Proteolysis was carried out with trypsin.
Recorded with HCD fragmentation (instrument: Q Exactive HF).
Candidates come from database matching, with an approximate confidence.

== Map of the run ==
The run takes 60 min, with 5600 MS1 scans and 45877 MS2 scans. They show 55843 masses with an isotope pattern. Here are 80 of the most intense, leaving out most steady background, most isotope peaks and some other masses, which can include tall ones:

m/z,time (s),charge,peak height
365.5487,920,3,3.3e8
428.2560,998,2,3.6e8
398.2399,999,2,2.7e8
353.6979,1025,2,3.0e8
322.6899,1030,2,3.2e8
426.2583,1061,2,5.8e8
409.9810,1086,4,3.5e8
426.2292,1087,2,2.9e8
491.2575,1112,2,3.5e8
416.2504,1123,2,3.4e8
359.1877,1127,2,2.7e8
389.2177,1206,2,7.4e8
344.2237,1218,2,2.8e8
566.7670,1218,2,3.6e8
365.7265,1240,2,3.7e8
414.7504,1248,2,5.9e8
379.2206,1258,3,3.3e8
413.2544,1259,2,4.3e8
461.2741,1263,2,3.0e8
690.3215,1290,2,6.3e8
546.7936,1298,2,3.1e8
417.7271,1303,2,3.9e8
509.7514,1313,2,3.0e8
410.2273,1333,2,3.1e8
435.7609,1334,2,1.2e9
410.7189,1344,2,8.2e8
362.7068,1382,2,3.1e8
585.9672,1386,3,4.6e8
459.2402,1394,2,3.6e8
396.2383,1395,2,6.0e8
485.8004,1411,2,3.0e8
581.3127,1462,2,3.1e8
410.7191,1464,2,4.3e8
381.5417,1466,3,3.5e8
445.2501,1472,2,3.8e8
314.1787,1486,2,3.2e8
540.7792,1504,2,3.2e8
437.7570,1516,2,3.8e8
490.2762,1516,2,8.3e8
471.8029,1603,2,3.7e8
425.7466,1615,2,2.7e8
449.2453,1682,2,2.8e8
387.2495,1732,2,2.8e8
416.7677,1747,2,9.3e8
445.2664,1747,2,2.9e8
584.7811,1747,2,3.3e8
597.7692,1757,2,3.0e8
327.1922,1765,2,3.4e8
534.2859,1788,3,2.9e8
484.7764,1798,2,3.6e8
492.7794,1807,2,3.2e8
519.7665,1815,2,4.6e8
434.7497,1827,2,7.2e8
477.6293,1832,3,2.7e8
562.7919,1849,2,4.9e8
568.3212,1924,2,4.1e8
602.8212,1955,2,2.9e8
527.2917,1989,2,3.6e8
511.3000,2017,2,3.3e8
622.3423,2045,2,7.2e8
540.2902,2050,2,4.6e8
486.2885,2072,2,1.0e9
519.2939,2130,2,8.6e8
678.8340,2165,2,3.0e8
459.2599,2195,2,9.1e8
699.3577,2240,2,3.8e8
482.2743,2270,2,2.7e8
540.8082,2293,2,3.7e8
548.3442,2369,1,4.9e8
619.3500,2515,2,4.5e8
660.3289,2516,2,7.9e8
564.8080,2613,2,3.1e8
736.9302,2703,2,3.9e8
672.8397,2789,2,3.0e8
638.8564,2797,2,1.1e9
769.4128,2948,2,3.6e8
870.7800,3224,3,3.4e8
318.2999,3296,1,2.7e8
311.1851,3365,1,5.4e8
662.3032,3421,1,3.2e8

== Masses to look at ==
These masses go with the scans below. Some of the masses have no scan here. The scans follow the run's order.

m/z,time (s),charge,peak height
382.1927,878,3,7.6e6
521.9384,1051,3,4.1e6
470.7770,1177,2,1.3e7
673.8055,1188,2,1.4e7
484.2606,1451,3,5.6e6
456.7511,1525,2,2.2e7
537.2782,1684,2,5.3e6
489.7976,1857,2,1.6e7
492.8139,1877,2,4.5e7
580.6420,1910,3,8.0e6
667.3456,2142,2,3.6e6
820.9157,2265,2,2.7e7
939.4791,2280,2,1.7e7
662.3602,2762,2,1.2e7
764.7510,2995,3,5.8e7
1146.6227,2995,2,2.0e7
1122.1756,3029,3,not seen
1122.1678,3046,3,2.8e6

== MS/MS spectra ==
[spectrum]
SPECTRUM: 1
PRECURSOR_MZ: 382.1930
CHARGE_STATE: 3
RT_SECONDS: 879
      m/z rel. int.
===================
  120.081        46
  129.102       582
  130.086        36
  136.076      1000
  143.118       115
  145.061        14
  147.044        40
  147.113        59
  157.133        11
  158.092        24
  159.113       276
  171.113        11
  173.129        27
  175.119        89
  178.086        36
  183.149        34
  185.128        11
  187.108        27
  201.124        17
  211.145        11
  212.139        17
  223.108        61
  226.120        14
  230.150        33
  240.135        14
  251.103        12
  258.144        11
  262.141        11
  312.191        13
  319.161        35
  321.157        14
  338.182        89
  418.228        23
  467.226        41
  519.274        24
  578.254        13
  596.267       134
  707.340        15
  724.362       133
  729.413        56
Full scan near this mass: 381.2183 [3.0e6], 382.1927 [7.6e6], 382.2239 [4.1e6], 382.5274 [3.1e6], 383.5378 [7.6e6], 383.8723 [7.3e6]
Shortlist:
1. YSGIKEEYR: 98%
Annotated peaks:
175.119: y1
338.182: y2
467.226: y3
596.267: y4
724.362: y5
251.103: b2
158.092: y1-NH3
321.157: y2-NH3
578.254: y4-H2O
707.340: y5-NH3
223.108: a2
143.118: internal GI-CO
145.061: internal SG
171.113: internal GI
230.150: internal KE-CO
240.135: internal KE-H2O
258.144: internal KE
136.076: immonium Y
Likely co-fragmented peptide: SVTKPITVGDK, charge 3, m/z 382.22; its peaks: y1 147.113, b2 187.108, y2 262.141, y3 319.161, y4 418.228, y5 519.274, y7 729.413

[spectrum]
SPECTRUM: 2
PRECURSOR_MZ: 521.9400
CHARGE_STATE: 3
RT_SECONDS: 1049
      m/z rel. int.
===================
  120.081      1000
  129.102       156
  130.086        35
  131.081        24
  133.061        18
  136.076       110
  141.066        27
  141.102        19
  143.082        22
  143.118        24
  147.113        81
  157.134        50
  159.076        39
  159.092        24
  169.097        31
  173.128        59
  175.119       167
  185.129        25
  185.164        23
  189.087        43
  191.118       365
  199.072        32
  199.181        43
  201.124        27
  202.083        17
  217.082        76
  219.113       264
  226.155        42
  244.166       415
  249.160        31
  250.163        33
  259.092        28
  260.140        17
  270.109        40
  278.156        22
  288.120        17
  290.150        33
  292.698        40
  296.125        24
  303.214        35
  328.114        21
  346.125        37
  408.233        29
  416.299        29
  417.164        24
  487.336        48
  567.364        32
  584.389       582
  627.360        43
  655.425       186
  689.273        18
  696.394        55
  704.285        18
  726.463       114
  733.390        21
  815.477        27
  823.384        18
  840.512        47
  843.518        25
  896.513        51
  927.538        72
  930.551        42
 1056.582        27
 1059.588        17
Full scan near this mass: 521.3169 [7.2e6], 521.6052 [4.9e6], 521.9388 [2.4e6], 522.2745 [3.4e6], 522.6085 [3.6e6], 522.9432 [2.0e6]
Shortlist:
1. FAASEESNAAPALKR as its M+2 isotope: 99%
Annotated peaks:
175.119: y1
303.214: y2
416.299: y3
487.336: y4
584.389: y5
292.698: y5 2+
655.425: y6
726.463: y7
840.512: y8
927.538: y9
1056.582: y10
219.113: b2
290.150: b3
567.364: y5-NH3
704.285: b7-H2O
191.118: a2
131.081: internal AS-CO
141.066: internal AS-H2O
141.102: internal AP-CO
143.082: internal AA
157.134: internal AL-CO
159.076: internal AS
169.097: internal AP
185.129: internal AL
189.087: internal SE-CO
199.072: internal SE-H2O
202.083: internal SN
217.082: internal SE
259.092: internal EE
270.109: internal ASE-H2O
288.120: internal ASE
328.114: internal SEE-H2O
346.125: internal SEE
417.164: internal ASEE
120.081: immonium F

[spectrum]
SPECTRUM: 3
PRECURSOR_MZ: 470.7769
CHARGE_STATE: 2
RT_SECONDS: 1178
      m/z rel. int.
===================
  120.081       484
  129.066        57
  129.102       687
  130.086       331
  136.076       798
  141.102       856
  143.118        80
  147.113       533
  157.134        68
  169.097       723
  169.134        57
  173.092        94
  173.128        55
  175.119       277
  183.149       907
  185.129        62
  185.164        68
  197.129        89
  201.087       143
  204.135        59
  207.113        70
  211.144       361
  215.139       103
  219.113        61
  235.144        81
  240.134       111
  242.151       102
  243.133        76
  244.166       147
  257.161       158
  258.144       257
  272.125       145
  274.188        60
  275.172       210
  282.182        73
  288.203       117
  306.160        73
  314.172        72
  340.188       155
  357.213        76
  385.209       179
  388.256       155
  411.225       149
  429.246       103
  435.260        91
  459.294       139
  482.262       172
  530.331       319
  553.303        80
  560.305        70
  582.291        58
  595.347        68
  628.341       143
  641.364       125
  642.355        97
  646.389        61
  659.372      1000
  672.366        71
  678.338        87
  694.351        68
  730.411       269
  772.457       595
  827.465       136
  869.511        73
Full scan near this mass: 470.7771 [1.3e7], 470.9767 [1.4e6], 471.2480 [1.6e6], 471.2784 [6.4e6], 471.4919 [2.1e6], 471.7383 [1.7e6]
Shortlist:
1. APIEAALQK: 99%
Annotated peaks:
147.113: y1
275.172: y2
388.256: y3
459.294: y4
530.331: y5
659.372: y6
772.457: y7
869.511: y8
435.260: y8 2+
169.097: b2
282.182: b3
411.225: b4
482.262: b5
553.303: b6
129.102: y1-H2O
130.086: y1-NH3
257.161: y2-H2O
258.144: y2-NH3
641.364: y6-H2O
141.102: a2
157.134: internal AL-CO
173.092: internal EA-CO
183.149: internal PI-CO
185.129: internal AL
201.087: internal EA
211.144: internal PI
215.139: internal IE-CO
242.151: internal LQ
243.133: internal IE
272.125: internal EAA
314.172: internal IEA
340.188: internal PIE
385.209: internal IEAA
595.347: internal PIEAAL

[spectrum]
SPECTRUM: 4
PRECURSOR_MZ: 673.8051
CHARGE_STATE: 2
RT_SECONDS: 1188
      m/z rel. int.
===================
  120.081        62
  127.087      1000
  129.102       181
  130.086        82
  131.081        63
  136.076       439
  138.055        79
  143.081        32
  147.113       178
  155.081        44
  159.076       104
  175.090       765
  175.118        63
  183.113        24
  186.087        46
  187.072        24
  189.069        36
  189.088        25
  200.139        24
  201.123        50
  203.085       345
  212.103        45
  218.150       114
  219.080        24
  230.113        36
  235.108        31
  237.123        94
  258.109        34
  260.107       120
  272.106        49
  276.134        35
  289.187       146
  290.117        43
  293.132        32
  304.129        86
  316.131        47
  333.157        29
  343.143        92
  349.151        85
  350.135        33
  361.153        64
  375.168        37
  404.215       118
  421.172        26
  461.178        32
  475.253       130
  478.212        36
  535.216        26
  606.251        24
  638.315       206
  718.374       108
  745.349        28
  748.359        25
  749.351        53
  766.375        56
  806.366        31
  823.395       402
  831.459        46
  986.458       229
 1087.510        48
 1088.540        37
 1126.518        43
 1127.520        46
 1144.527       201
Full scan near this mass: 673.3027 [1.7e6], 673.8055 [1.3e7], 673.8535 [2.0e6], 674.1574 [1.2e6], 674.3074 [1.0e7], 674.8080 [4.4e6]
Shortlist: unidentified

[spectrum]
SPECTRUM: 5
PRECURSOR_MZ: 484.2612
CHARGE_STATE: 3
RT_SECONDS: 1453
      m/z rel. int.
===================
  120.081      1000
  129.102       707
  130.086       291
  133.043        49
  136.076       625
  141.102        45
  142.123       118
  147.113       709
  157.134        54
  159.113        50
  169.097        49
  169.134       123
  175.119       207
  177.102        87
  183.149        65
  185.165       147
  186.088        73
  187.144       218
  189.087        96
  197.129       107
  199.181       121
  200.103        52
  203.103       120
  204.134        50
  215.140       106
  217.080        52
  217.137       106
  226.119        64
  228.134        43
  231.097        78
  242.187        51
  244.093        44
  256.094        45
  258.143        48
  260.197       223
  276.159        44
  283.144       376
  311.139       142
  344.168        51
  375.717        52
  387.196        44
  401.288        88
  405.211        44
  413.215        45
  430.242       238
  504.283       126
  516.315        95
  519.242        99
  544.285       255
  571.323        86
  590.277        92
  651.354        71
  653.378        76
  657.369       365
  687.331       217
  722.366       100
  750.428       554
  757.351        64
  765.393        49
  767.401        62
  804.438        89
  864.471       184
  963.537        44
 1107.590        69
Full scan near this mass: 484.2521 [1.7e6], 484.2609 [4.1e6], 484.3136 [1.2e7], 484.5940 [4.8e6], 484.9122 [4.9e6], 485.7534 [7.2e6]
Shortlist:
1. ITEGSVNPHDILR: 99%
Annotated peaks:
175.119: y1
401.288: y3
516.315: y4
653.378: y5
750.428: y6
375.717: y6 2+
864.471: y7
963.537: y8
1107.590: y10
215.140: b2
197.129: b2-H2O
187.144: a2
Likely co-fragmented peptide: KFEVFNPANEEK, charge 3, m/z 484.58; its peaks: y1 147.113, y2 276.159, b3 405.211, b4 504.283, y4 519.242, y5 590.277, b5 651.354, y6 687.331, b6 765.393

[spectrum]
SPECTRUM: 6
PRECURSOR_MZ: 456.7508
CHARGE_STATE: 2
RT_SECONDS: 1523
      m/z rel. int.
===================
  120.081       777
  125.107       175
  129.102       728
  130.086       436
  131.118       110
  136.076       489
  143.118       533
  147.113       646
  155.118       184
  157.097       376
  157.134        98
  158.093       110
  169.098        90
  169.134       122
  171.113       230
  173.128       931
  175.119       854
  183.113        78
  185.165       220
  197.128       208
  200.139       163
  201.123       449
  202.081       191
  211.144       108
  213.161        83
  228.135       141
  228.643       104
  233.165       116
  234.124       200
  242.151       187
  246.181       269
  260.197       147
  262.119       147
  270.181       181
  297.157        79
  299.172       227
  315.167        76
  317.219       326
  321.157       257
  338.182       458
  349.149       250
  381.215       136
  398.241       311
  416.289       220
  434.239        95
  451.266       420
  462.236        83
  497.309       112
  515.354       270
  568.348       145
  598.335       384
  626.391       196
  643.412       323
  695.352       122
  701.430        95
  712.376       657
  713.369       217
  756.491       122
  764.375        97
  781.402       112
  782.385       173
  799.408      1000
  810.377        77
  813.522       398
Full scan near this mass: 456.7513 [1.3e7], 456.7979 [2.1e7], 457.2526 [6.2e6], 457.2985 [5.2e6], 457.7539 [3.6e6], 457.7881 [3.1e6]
Shortlist:
1. LSNFIYR: 98%
Annotated peaks:
175.119: y1
338.182: y2
451.266: y3
598.335: y4
712.376: y5
799.408: y6
201.123: b2
315.167: b3
462.236: b4
158.093: y1-NH3
321.157: y2-NH3
434.239: y3-NH3
695.352: y5-NH3
781.402: y6-H2O
782.385: y6-NH3
183.113: b2-H2O
297.157: b3-H2O
173.128: a2
202.081: internal SN
234.124: internal NF-CO
262.119: internal NF
349.149: internal SNF
120.081: immonium F
136.076: immonium Y

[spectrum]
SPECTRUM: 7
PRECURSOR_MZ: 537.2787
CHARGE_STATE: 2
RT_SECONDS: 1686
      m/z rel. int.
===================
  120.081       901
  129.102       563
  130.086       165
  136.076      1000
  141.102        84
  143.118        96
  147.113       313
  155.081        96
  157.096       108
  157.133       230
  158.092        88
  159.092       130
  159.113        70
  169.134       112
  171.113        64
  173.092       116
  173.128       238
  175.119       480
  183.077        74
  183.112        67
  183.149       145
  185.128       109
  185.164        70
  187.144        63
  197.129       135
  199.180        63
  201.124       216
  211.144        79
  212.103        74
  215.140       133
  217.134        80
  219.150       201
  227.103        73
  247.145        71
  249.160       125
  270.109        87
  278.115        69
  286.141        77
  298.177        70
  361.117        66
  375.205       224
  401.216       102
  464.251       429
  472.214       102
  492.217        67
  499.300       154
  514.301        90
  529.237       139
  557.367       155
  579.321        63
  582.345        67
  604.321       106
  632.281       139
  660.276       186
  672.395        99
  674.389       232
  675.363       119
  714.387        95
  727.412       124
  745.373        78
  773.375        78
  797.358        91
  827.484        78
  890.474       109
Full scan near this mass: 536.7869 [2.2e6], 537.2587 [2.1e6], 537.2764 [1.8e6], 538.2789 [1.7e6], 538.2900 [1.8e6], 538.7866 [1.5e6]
Shortlist: no confident match
A peptide near this m/z would explain some peaks: ALYNVIPER, charge 2, m/z 537.80; its peaks: y1 175.119, b2 185.128, y3 401.216, y4 514.301, b6 674.389, y6 727.412, y7 890.474

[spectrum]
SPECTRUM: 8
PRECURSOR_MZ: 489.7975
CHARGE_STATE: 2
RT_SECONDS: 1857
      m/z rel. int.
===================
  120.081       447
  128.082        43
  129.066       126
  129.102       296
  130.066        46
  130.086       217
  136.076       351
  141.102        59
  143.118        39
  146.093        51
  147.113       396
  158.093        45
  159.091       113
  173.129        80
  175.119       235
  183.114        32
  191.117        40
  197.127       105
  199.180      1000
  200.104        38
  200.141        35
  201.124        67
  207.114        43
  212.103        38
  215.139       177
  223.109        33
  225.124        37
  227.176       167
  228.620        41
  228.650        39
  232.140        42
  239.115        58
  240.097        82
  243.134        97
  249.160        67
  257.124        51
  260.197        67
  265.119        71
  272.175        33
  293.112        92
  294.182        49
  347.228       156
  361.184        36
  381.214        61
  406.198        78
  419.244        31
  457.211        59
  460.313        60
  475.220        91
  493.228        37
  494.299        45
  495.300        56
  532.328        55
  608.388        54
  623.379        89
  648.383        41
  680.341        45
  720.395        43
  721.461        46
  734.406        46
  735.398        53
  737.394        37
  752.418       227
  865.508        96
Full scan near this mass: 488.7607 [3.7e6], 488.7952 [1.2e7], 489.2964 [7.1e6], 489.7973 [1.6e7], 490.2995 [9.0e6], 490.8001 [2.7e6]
Shortlist:
1. IIEYLSIK: 99%
Annotated peaks:
147.113: y1
260.197: y2
347.228: y3
460.313: y4
623.379: y5
752.418: y6
865.508: y7
227.176: b2
129.102: y1-H2O
130.086: y1-NH3
734.406: y6-H2O
735.398: y6-NH3
199.180: a2
173.129: internal LS-CO
183.114: internal LS-H2O
201.124: internal LS
215.139: internal IE-CO
225.124: internal IE-H2O
243.134: internal IE
265.119: internal EY-CO
293.112: internal EY
406.198: internal IEY
493.228: internal EYLS
136.076: immonium Y

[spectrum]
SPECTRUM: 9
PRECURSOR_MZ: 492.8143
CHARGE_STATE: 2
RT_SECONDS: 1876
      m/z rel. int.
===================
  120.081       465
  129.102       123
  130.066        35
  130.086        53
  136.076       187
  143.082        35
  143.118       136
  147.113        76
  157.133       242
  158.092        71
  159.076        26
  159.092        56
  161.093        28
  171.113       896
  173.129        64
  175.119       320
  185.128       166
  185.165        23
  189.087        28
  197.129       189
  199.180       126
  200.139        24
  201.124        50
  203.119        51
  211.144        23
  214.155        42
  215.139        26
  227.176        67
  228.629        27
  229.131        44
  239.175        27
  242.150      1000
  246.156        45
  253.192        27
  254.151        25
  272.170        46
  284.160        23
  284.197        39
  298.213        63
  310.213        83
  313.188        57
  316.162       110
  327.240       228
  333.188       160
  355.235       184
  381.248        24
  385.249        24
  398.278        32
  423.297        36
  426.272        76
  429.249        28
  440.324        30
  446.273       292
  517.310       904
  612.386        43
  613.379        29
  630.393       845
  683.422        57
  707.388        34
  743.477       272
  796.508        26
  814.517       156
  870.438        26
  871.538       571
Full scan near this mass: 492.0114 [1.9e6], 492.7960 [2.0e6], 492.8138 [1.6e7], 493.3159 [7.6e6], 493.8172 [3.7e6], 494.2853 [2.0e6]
Shortlist:
1. IGALLAISAR: 99%
Annotated peaks:
175.119: y1
246.156: y2
333.188: y3
446.273: y4
517.310: y5
630.393: y6
743.477: y7
814.517: y8
871.538: y9
171.113: b2
242.150: b3
355.235: b4
158.092: y1-NH3
229.131: y2-NH3
316.162: y3-NH3
429.249: y4-NH3
612.386: y6-H2O
796.508: y8-H2O
143.118: a2
214.155: a3
327.240: a4
157.133: internal AL-CO
159.076: internal SA
173.129: internal IS-CO
185.128: internal AL
199.180: internal LL-CO
201.124: internal IS
227.176: internal LL
298.213: internal ALL

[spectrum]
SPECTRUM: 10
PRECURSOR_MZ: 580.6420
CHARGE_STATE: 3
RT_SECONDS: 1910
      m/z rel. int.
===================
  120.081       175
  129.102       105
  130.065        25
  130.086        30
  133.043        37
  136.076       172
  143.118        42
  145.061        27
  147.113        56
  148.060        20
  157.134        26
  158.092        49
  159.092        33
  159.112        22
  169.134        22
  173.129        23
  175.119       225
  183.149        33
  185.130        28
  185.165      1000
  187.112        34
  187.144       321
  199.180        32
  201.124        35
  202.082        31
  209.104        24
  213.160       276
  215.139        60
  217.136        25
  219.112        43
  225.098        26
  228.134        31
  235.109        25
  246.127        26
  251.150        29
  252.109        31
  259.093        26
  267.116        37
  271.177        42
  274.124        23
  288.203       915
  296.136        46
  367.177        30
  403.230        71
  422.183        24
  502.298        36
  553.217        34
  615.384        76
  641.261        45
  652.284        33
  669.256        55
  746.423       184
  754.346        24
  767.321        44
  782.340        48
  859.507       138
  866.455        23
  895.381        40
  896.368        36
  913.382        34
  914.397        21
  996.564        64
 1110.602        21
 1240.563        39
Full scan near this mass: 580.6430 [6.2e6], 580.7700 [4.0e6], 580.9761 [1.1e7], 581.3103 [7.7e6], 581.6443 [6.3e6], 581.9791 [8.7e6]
Shortlist:
1. IVSGGTDNHLMLVDLR: 99%
Annotated peaks:
175.119: y1
288.203: y2
403.230: y3
502.298: y4
615.384: y5
746.423: y6
859.507: y7
996.564: y8
1110.602: y9
213.160: b2
158.092: y1-NH3
271.177: y2-NH3
185.165: a2
145.061: internal SG
202.082: internal SGG
251.150: internal HL
252.109: internal NH

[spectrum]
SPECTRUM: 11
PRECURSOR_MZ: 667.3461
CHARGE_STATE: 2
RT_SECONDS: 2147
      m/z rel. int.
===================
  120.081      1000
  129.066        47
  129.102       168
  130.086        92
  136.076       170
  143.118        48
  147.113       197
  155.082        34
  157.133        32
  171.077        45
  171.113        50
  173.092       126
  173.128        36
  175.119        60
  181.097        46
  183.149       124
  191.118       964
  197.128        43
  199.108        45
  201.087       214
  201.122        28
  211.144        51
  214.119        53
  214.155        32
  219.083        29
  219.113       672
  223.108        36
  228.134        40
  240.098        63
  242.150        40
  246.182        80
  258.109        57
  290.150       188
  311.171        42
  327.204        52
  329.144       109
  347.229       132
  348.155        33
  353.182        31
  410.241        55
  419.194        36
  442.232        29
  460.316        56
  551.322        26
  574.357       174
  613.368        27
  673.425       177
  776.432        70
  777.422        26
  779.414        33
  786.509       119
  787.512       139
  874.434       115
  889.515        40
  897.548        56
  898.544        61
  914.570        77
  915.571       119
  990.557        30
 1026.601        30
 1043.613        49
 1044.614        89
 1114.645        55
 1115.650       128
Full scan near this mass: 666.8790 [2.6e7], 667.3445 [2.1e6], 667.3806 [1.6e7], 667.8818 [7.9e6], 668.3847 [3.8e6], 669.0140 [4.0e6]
Shortlist:
1. DMPTIYEVPLR: 65%
2. anything else: 35%
Annotated peaks:
175.119: y1
613.368: y5
776.432: y6
889.515: y7
990.557: y8
219.083: a2
136.076: immonium Y
Likely co-fragmented peptide: AFAEQLVNLTVK, charge 2, m/z 666.88; its peaks: y1 147.113, b2 219.113, y2 246.182, b3 290.150, y3 347.229, b4 419.194, y4 460.316, y5 574.357, y6 673.425, y7 786.509, y8 914.570, y9 1043.613, y10 1114.645

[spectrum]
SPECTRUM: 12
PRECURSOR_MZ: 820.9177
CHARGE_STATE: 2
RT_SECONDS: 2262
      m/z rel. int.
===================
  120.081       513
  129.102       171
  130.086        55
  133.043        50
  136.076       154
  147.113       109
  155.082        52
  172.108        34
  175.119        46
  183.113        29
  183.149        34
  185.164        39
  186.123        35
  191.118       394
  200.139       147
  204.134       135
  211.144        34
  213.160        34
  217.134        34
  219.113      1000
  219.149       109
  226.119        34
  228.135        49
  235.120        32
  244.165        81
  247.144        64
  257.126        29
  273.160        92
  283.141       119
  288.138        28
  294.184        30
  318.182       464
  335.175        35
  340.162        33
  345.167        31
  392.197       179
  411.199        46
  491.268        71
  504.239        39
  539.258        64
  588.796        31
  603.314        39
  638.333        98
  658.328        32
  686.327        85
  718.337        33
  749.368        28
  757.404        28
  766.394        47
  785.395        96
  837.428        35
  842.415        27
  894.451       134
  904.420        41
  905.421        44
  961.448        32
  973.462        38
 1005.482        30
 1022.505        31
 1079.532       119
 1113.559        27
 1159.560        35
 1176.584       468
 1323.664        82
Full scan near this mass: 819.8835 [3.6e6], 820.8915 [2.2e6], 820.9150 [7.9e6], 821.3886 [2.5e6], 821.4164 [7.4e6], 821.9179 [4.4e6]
Shortlist:
1. AFVFPGQGAQFVGMGK: 99%
Annotated peaks:
147.113: y1
204.134: y2
335.175: y3
392.197: y4
491.268: y5
638.333: y6
766.394: y7
837.428: y8
894.451: y9
1022.505: y10
1079.532: y11
1176.584: y12
588.796: y12 2+
785.395: y15 2+
219.113: b2
318.182: b3
129.102: y1-H2O
130.086: y1-NH3
186.123: y2-H2O
749.368: y7-NH3
1005.482: y10-NH3
1159.560: y12-NH3
191.118: a2
155.082: internal PG
219.149: internal FV-CO
247.144: internal FV
257.126: internal QGA
283.141: internal PGQ
288.138: internal VGM
340.162: internal PGQG
411.199: internal PGQGA
539.258: internal PGQGAQ
120.081: immonium F

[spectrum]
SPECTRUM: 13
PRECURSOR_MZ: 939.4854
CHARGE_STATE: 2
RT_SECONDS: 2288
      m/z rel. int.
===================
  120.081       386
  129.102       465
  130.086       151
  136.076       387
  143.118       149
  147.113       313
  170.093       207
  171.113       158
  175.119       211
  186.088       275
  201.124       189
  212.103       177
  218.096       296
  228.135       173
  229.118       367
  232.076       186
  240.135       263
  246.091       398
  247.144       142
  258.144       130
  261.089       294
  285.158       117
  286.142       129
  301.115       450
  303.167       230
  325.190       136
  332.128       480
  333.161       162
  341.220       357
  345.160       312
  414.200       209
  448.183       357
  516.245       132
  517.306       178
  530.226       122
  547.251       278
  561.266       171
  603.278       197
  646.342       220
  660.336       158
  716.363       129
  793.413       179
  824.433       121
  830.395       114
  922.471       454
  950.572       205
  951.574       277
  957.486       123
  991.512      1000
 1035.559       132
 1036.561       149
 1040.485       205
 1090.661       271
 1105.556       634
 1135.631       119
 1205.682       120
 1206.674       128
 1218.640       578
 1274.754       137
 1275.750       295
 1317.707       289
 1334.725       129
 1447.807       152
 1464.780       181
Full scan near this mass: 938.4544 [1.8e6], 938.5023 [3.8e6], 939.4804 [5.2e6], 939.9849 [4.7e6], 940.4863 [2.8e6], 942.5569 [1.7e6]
Shortlist:
1. IDGQFVINPTFEQLEK: 99%
Annotated peaks:
147.113: y1
646.342: y5
793.413: y6
991.512: y8
1105.556: y9
1218.640: y10
1317.707: y11
1464.780: y12
229.118: b2
286.142: b3
414.200: b4
561.266: b5
660.336: b6
129.102: y1-H2O
130.086: y1-NH3
201.124: a2
258.144: a3
301.115: internal DGQ
325.190: internal INP
448.183: internal DGQF
603.278: internal PTFEQ
716.363: internal PTFEQL
120.081: immonium F
Likely co-fragmented peptide: NMVADAPNLPGILGATPPK, charge 2, m/z 938.50; its peaks: b2 246.091, y3 341.220, b3 345.160, y10 950.572, y13 1274.754

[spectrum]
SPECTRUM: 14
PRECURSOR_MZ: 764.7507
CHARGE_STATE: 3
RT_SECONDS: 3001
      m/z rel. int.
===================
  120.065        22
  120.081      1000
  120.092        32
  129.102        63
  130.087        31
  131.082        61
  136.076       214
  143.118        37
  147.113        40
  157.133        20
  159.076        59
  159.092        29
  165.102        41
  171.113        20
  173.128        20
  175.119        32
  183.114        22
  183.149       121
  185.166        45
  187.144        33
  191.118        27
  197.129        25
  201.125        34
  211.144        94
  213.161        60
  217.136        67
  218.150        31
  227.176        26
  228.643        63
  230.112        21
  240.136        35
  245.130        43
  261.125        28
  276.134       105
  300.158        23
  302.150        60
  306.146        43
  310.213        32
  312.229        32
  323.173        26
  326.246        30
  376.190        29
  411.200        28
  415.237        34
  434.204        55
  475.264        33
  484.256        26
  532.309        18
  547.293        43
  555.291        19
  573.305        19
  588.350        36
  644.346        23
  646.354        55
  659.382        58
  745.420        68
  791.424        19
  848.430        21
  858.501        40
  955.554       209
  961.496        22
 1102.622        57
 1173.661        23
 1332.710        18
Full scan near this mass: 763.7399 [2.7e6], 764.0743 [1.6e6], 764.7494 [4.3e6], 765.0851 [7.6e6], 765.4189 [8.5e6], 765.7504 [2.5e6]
Shortlist:
1. SAFQLPFGLSAAFPLVNNSIAK: 99%
Annotated peaks:
147.113: y1
218.150: y2
532.309: y5
646.354: y6
745.420: y7
858.501: y8
955.554: y9
1102.622: y10
1173.661: y11
159.076: b2
306.146: b3
434.204: b4
547.293: b5
644.346: b6
848.430: b8
129.102: y1-H2O
130.087: y1-NH3
201.125: y2-NH3
131.082: a2
143.118: internal GL-CO
171.113: internal GL
183.149: internal LP-CO
185.166: internal LV-CO
211.144: internal LP
213.161: internal LV
217.136: internal PF-CO
230.112: internal SAA
245.130: internal PF
276.134: internal FQ
302.150: internal PFG
310.213: internal PLV
415.237: internal LPFG
573.305: internal PFGLSA
120.081: immonium F

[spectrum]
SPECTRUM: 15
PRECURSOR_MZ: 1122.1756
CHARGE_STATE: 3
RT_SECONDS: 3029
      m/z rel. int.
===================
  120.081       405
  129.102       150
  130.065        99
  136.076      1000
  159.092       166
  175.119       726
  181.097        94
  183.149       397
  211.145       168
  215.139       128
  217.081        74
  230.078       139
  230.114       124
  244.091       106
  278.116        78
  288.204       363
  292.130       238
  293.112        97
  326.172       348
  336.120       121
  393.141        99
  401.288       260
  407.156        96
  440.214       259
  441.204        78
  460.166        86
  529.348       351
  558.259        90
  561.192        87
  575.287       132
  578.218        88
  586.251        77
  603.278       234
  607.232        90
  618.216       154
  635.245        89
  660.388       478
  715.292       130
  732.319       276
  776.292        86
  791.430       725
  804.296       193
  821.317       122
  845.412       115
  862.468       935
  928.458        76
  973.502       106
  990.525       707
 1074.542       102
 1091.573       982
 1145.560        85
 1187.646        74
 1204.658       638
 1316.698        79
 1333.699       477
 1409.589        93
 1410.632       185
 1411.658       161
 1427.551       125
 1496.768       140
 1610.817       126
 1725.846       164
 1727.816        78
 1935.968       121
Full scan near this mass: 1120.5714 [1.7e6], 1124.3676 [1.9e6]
Shortlist:
1. GDYQNGWDTDQFPIDNYELTQAMMQIIR as its M+2 isotope: 99%
Annotated peaks:
175.119: y1
288.204: y2
401.288: y3
529.348: y4
660.388: y5
791.430: y6
862.468: y7
990.525: y8
1091.573: y9
1204.658: y10
1333.699: y11
1496.768: y12
1610.817: y13
1725.846: y14
1935.968: y16
336.120: b3
578.218: b5
635.245: b6
821.317: b7
1427.551: b12
973.502: y8-NH3
1074.542: y9-NH3
561.192: b5-NH3
618.216: b6-NH3
804.296: b7-NH3
183.149: internal PI-CO
211.145: internal PI
215.139: internal LT
217.081: internal DT
230.078: internal DN
230.114: internal TQ
278.116: internal NY
292.130: internal YQ
293.112: internal YE
326.172: internal PID
393.141: internal DNY
407.156: internal DYQ
440.214: internal PIDN
460.166: internal DTDQ
603.278: internal PIDNY
732.319: internal PIDNYE
120.081: immonium F
136.076: immonium Y
159.092: immonium W

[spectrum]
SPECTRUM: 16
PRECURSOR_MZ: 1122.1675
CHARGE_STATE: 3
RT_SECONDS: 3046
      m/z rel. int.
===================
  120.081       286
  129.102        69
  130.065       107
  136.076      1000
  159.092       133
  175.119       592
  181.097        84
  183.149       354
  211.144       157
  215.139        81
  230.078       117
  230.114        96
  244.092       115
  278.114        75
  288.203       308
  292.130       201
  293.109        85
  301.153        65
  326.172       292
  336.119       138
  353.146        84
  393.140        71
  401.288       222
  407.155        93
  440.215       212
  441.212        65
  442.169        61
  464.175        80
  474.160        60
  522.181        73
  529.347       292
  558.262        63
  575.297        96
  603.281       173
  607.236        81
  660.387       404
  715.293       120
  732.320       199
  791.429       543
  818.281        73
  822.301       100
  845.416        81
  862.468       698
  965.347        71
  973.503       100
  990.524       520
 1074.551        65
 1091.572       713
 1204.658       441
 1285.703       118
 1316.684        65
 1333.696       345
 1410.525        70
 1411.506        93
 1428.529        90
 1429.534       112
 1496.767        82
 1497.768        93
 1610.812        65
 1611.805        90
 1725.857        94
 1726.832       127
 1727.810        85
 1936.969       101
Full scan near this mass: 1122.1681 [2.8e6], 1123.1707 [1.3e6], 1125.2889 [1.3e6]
Shortlist:
1. GDYQN[Deamidated]GWDTDQFPIDNYELTQAMMQIIR as its M+1 isotope: 90%
Annotated peaks:
175.119: y1
288.203: y2
401.288: y3
529.347: y4
660.387: y5
791.429: y6
862.468: y7
990.524: y8
1091.572: y9
1204.658: y10
1333.696: y11
1496.767: y12
1610.812: y13
336.119: b3
464.175: b4
822.301: b7
1428.529: b12
973.503: y8-NH3
1074.551: y9-NH3
1316.684: y11-NH3
1410.525: b12-H2O
1411.506: b12-NH3
183.149: internal PI-CO
211.144: internal PI
215.139: internal LT
230.078: internal DN
230.114: internal TQ
244.092: internal QN[Deamidated]
278.114: internal NY
292.130: internal YQ
301.153: internal TQA
326.172: internal PID
393.140: internal DNY
407.155: internal DYQ
440.215: internal PIDN
474.160: internal N[Deamidated]GWD
522.181: internal DYQN[Deamidated]
603.281: internal PIDNY
732.320: internal PIDNYE
120.081: immonium F
136.076: immonium Y
159.092: immonium W
1429.534: b12 13C
1497.768: y12 13C
1611.805: y13 13C

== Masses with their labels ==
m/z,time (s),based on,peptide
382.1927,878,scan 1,YSGIKEEYR
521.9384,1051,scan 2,FAASEESNAAPALKR as its M+2 isotope
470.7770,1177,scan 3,APIEAALQK
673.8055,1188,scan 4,unlabelled
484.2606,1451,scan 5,ITEGSVNPHDILR
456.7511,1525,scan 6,LSNFIYR
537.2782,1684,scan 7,unlabelled
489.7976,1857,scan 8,IIEYLSIK
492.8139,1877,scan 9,IGALLAISAR
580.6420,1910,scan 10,IVSGGTDNHLMLVDLR
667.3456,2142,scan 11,DMPTIYEVPLR (uncertain)
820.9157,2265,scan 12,AFVFPGQGAQFVGMGK
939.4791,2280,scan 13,IDGQFVINPTFEQLEK
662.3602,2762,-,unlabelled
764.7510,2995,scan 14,SAFQLPFGLSAAFPLVNNSIAK
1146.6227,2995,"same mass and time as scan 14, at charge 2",SAFQLPFGLSAAFPLVNNSIAK
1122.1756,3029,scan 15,GDYQNGWDTDQFPIDNYELTQAMMQIIR as its M+2 isotope
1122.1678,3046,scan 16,GDYQN[Deamidated]GWDTDQFPIDNYELTQAMMQIIR as its M+1 isotope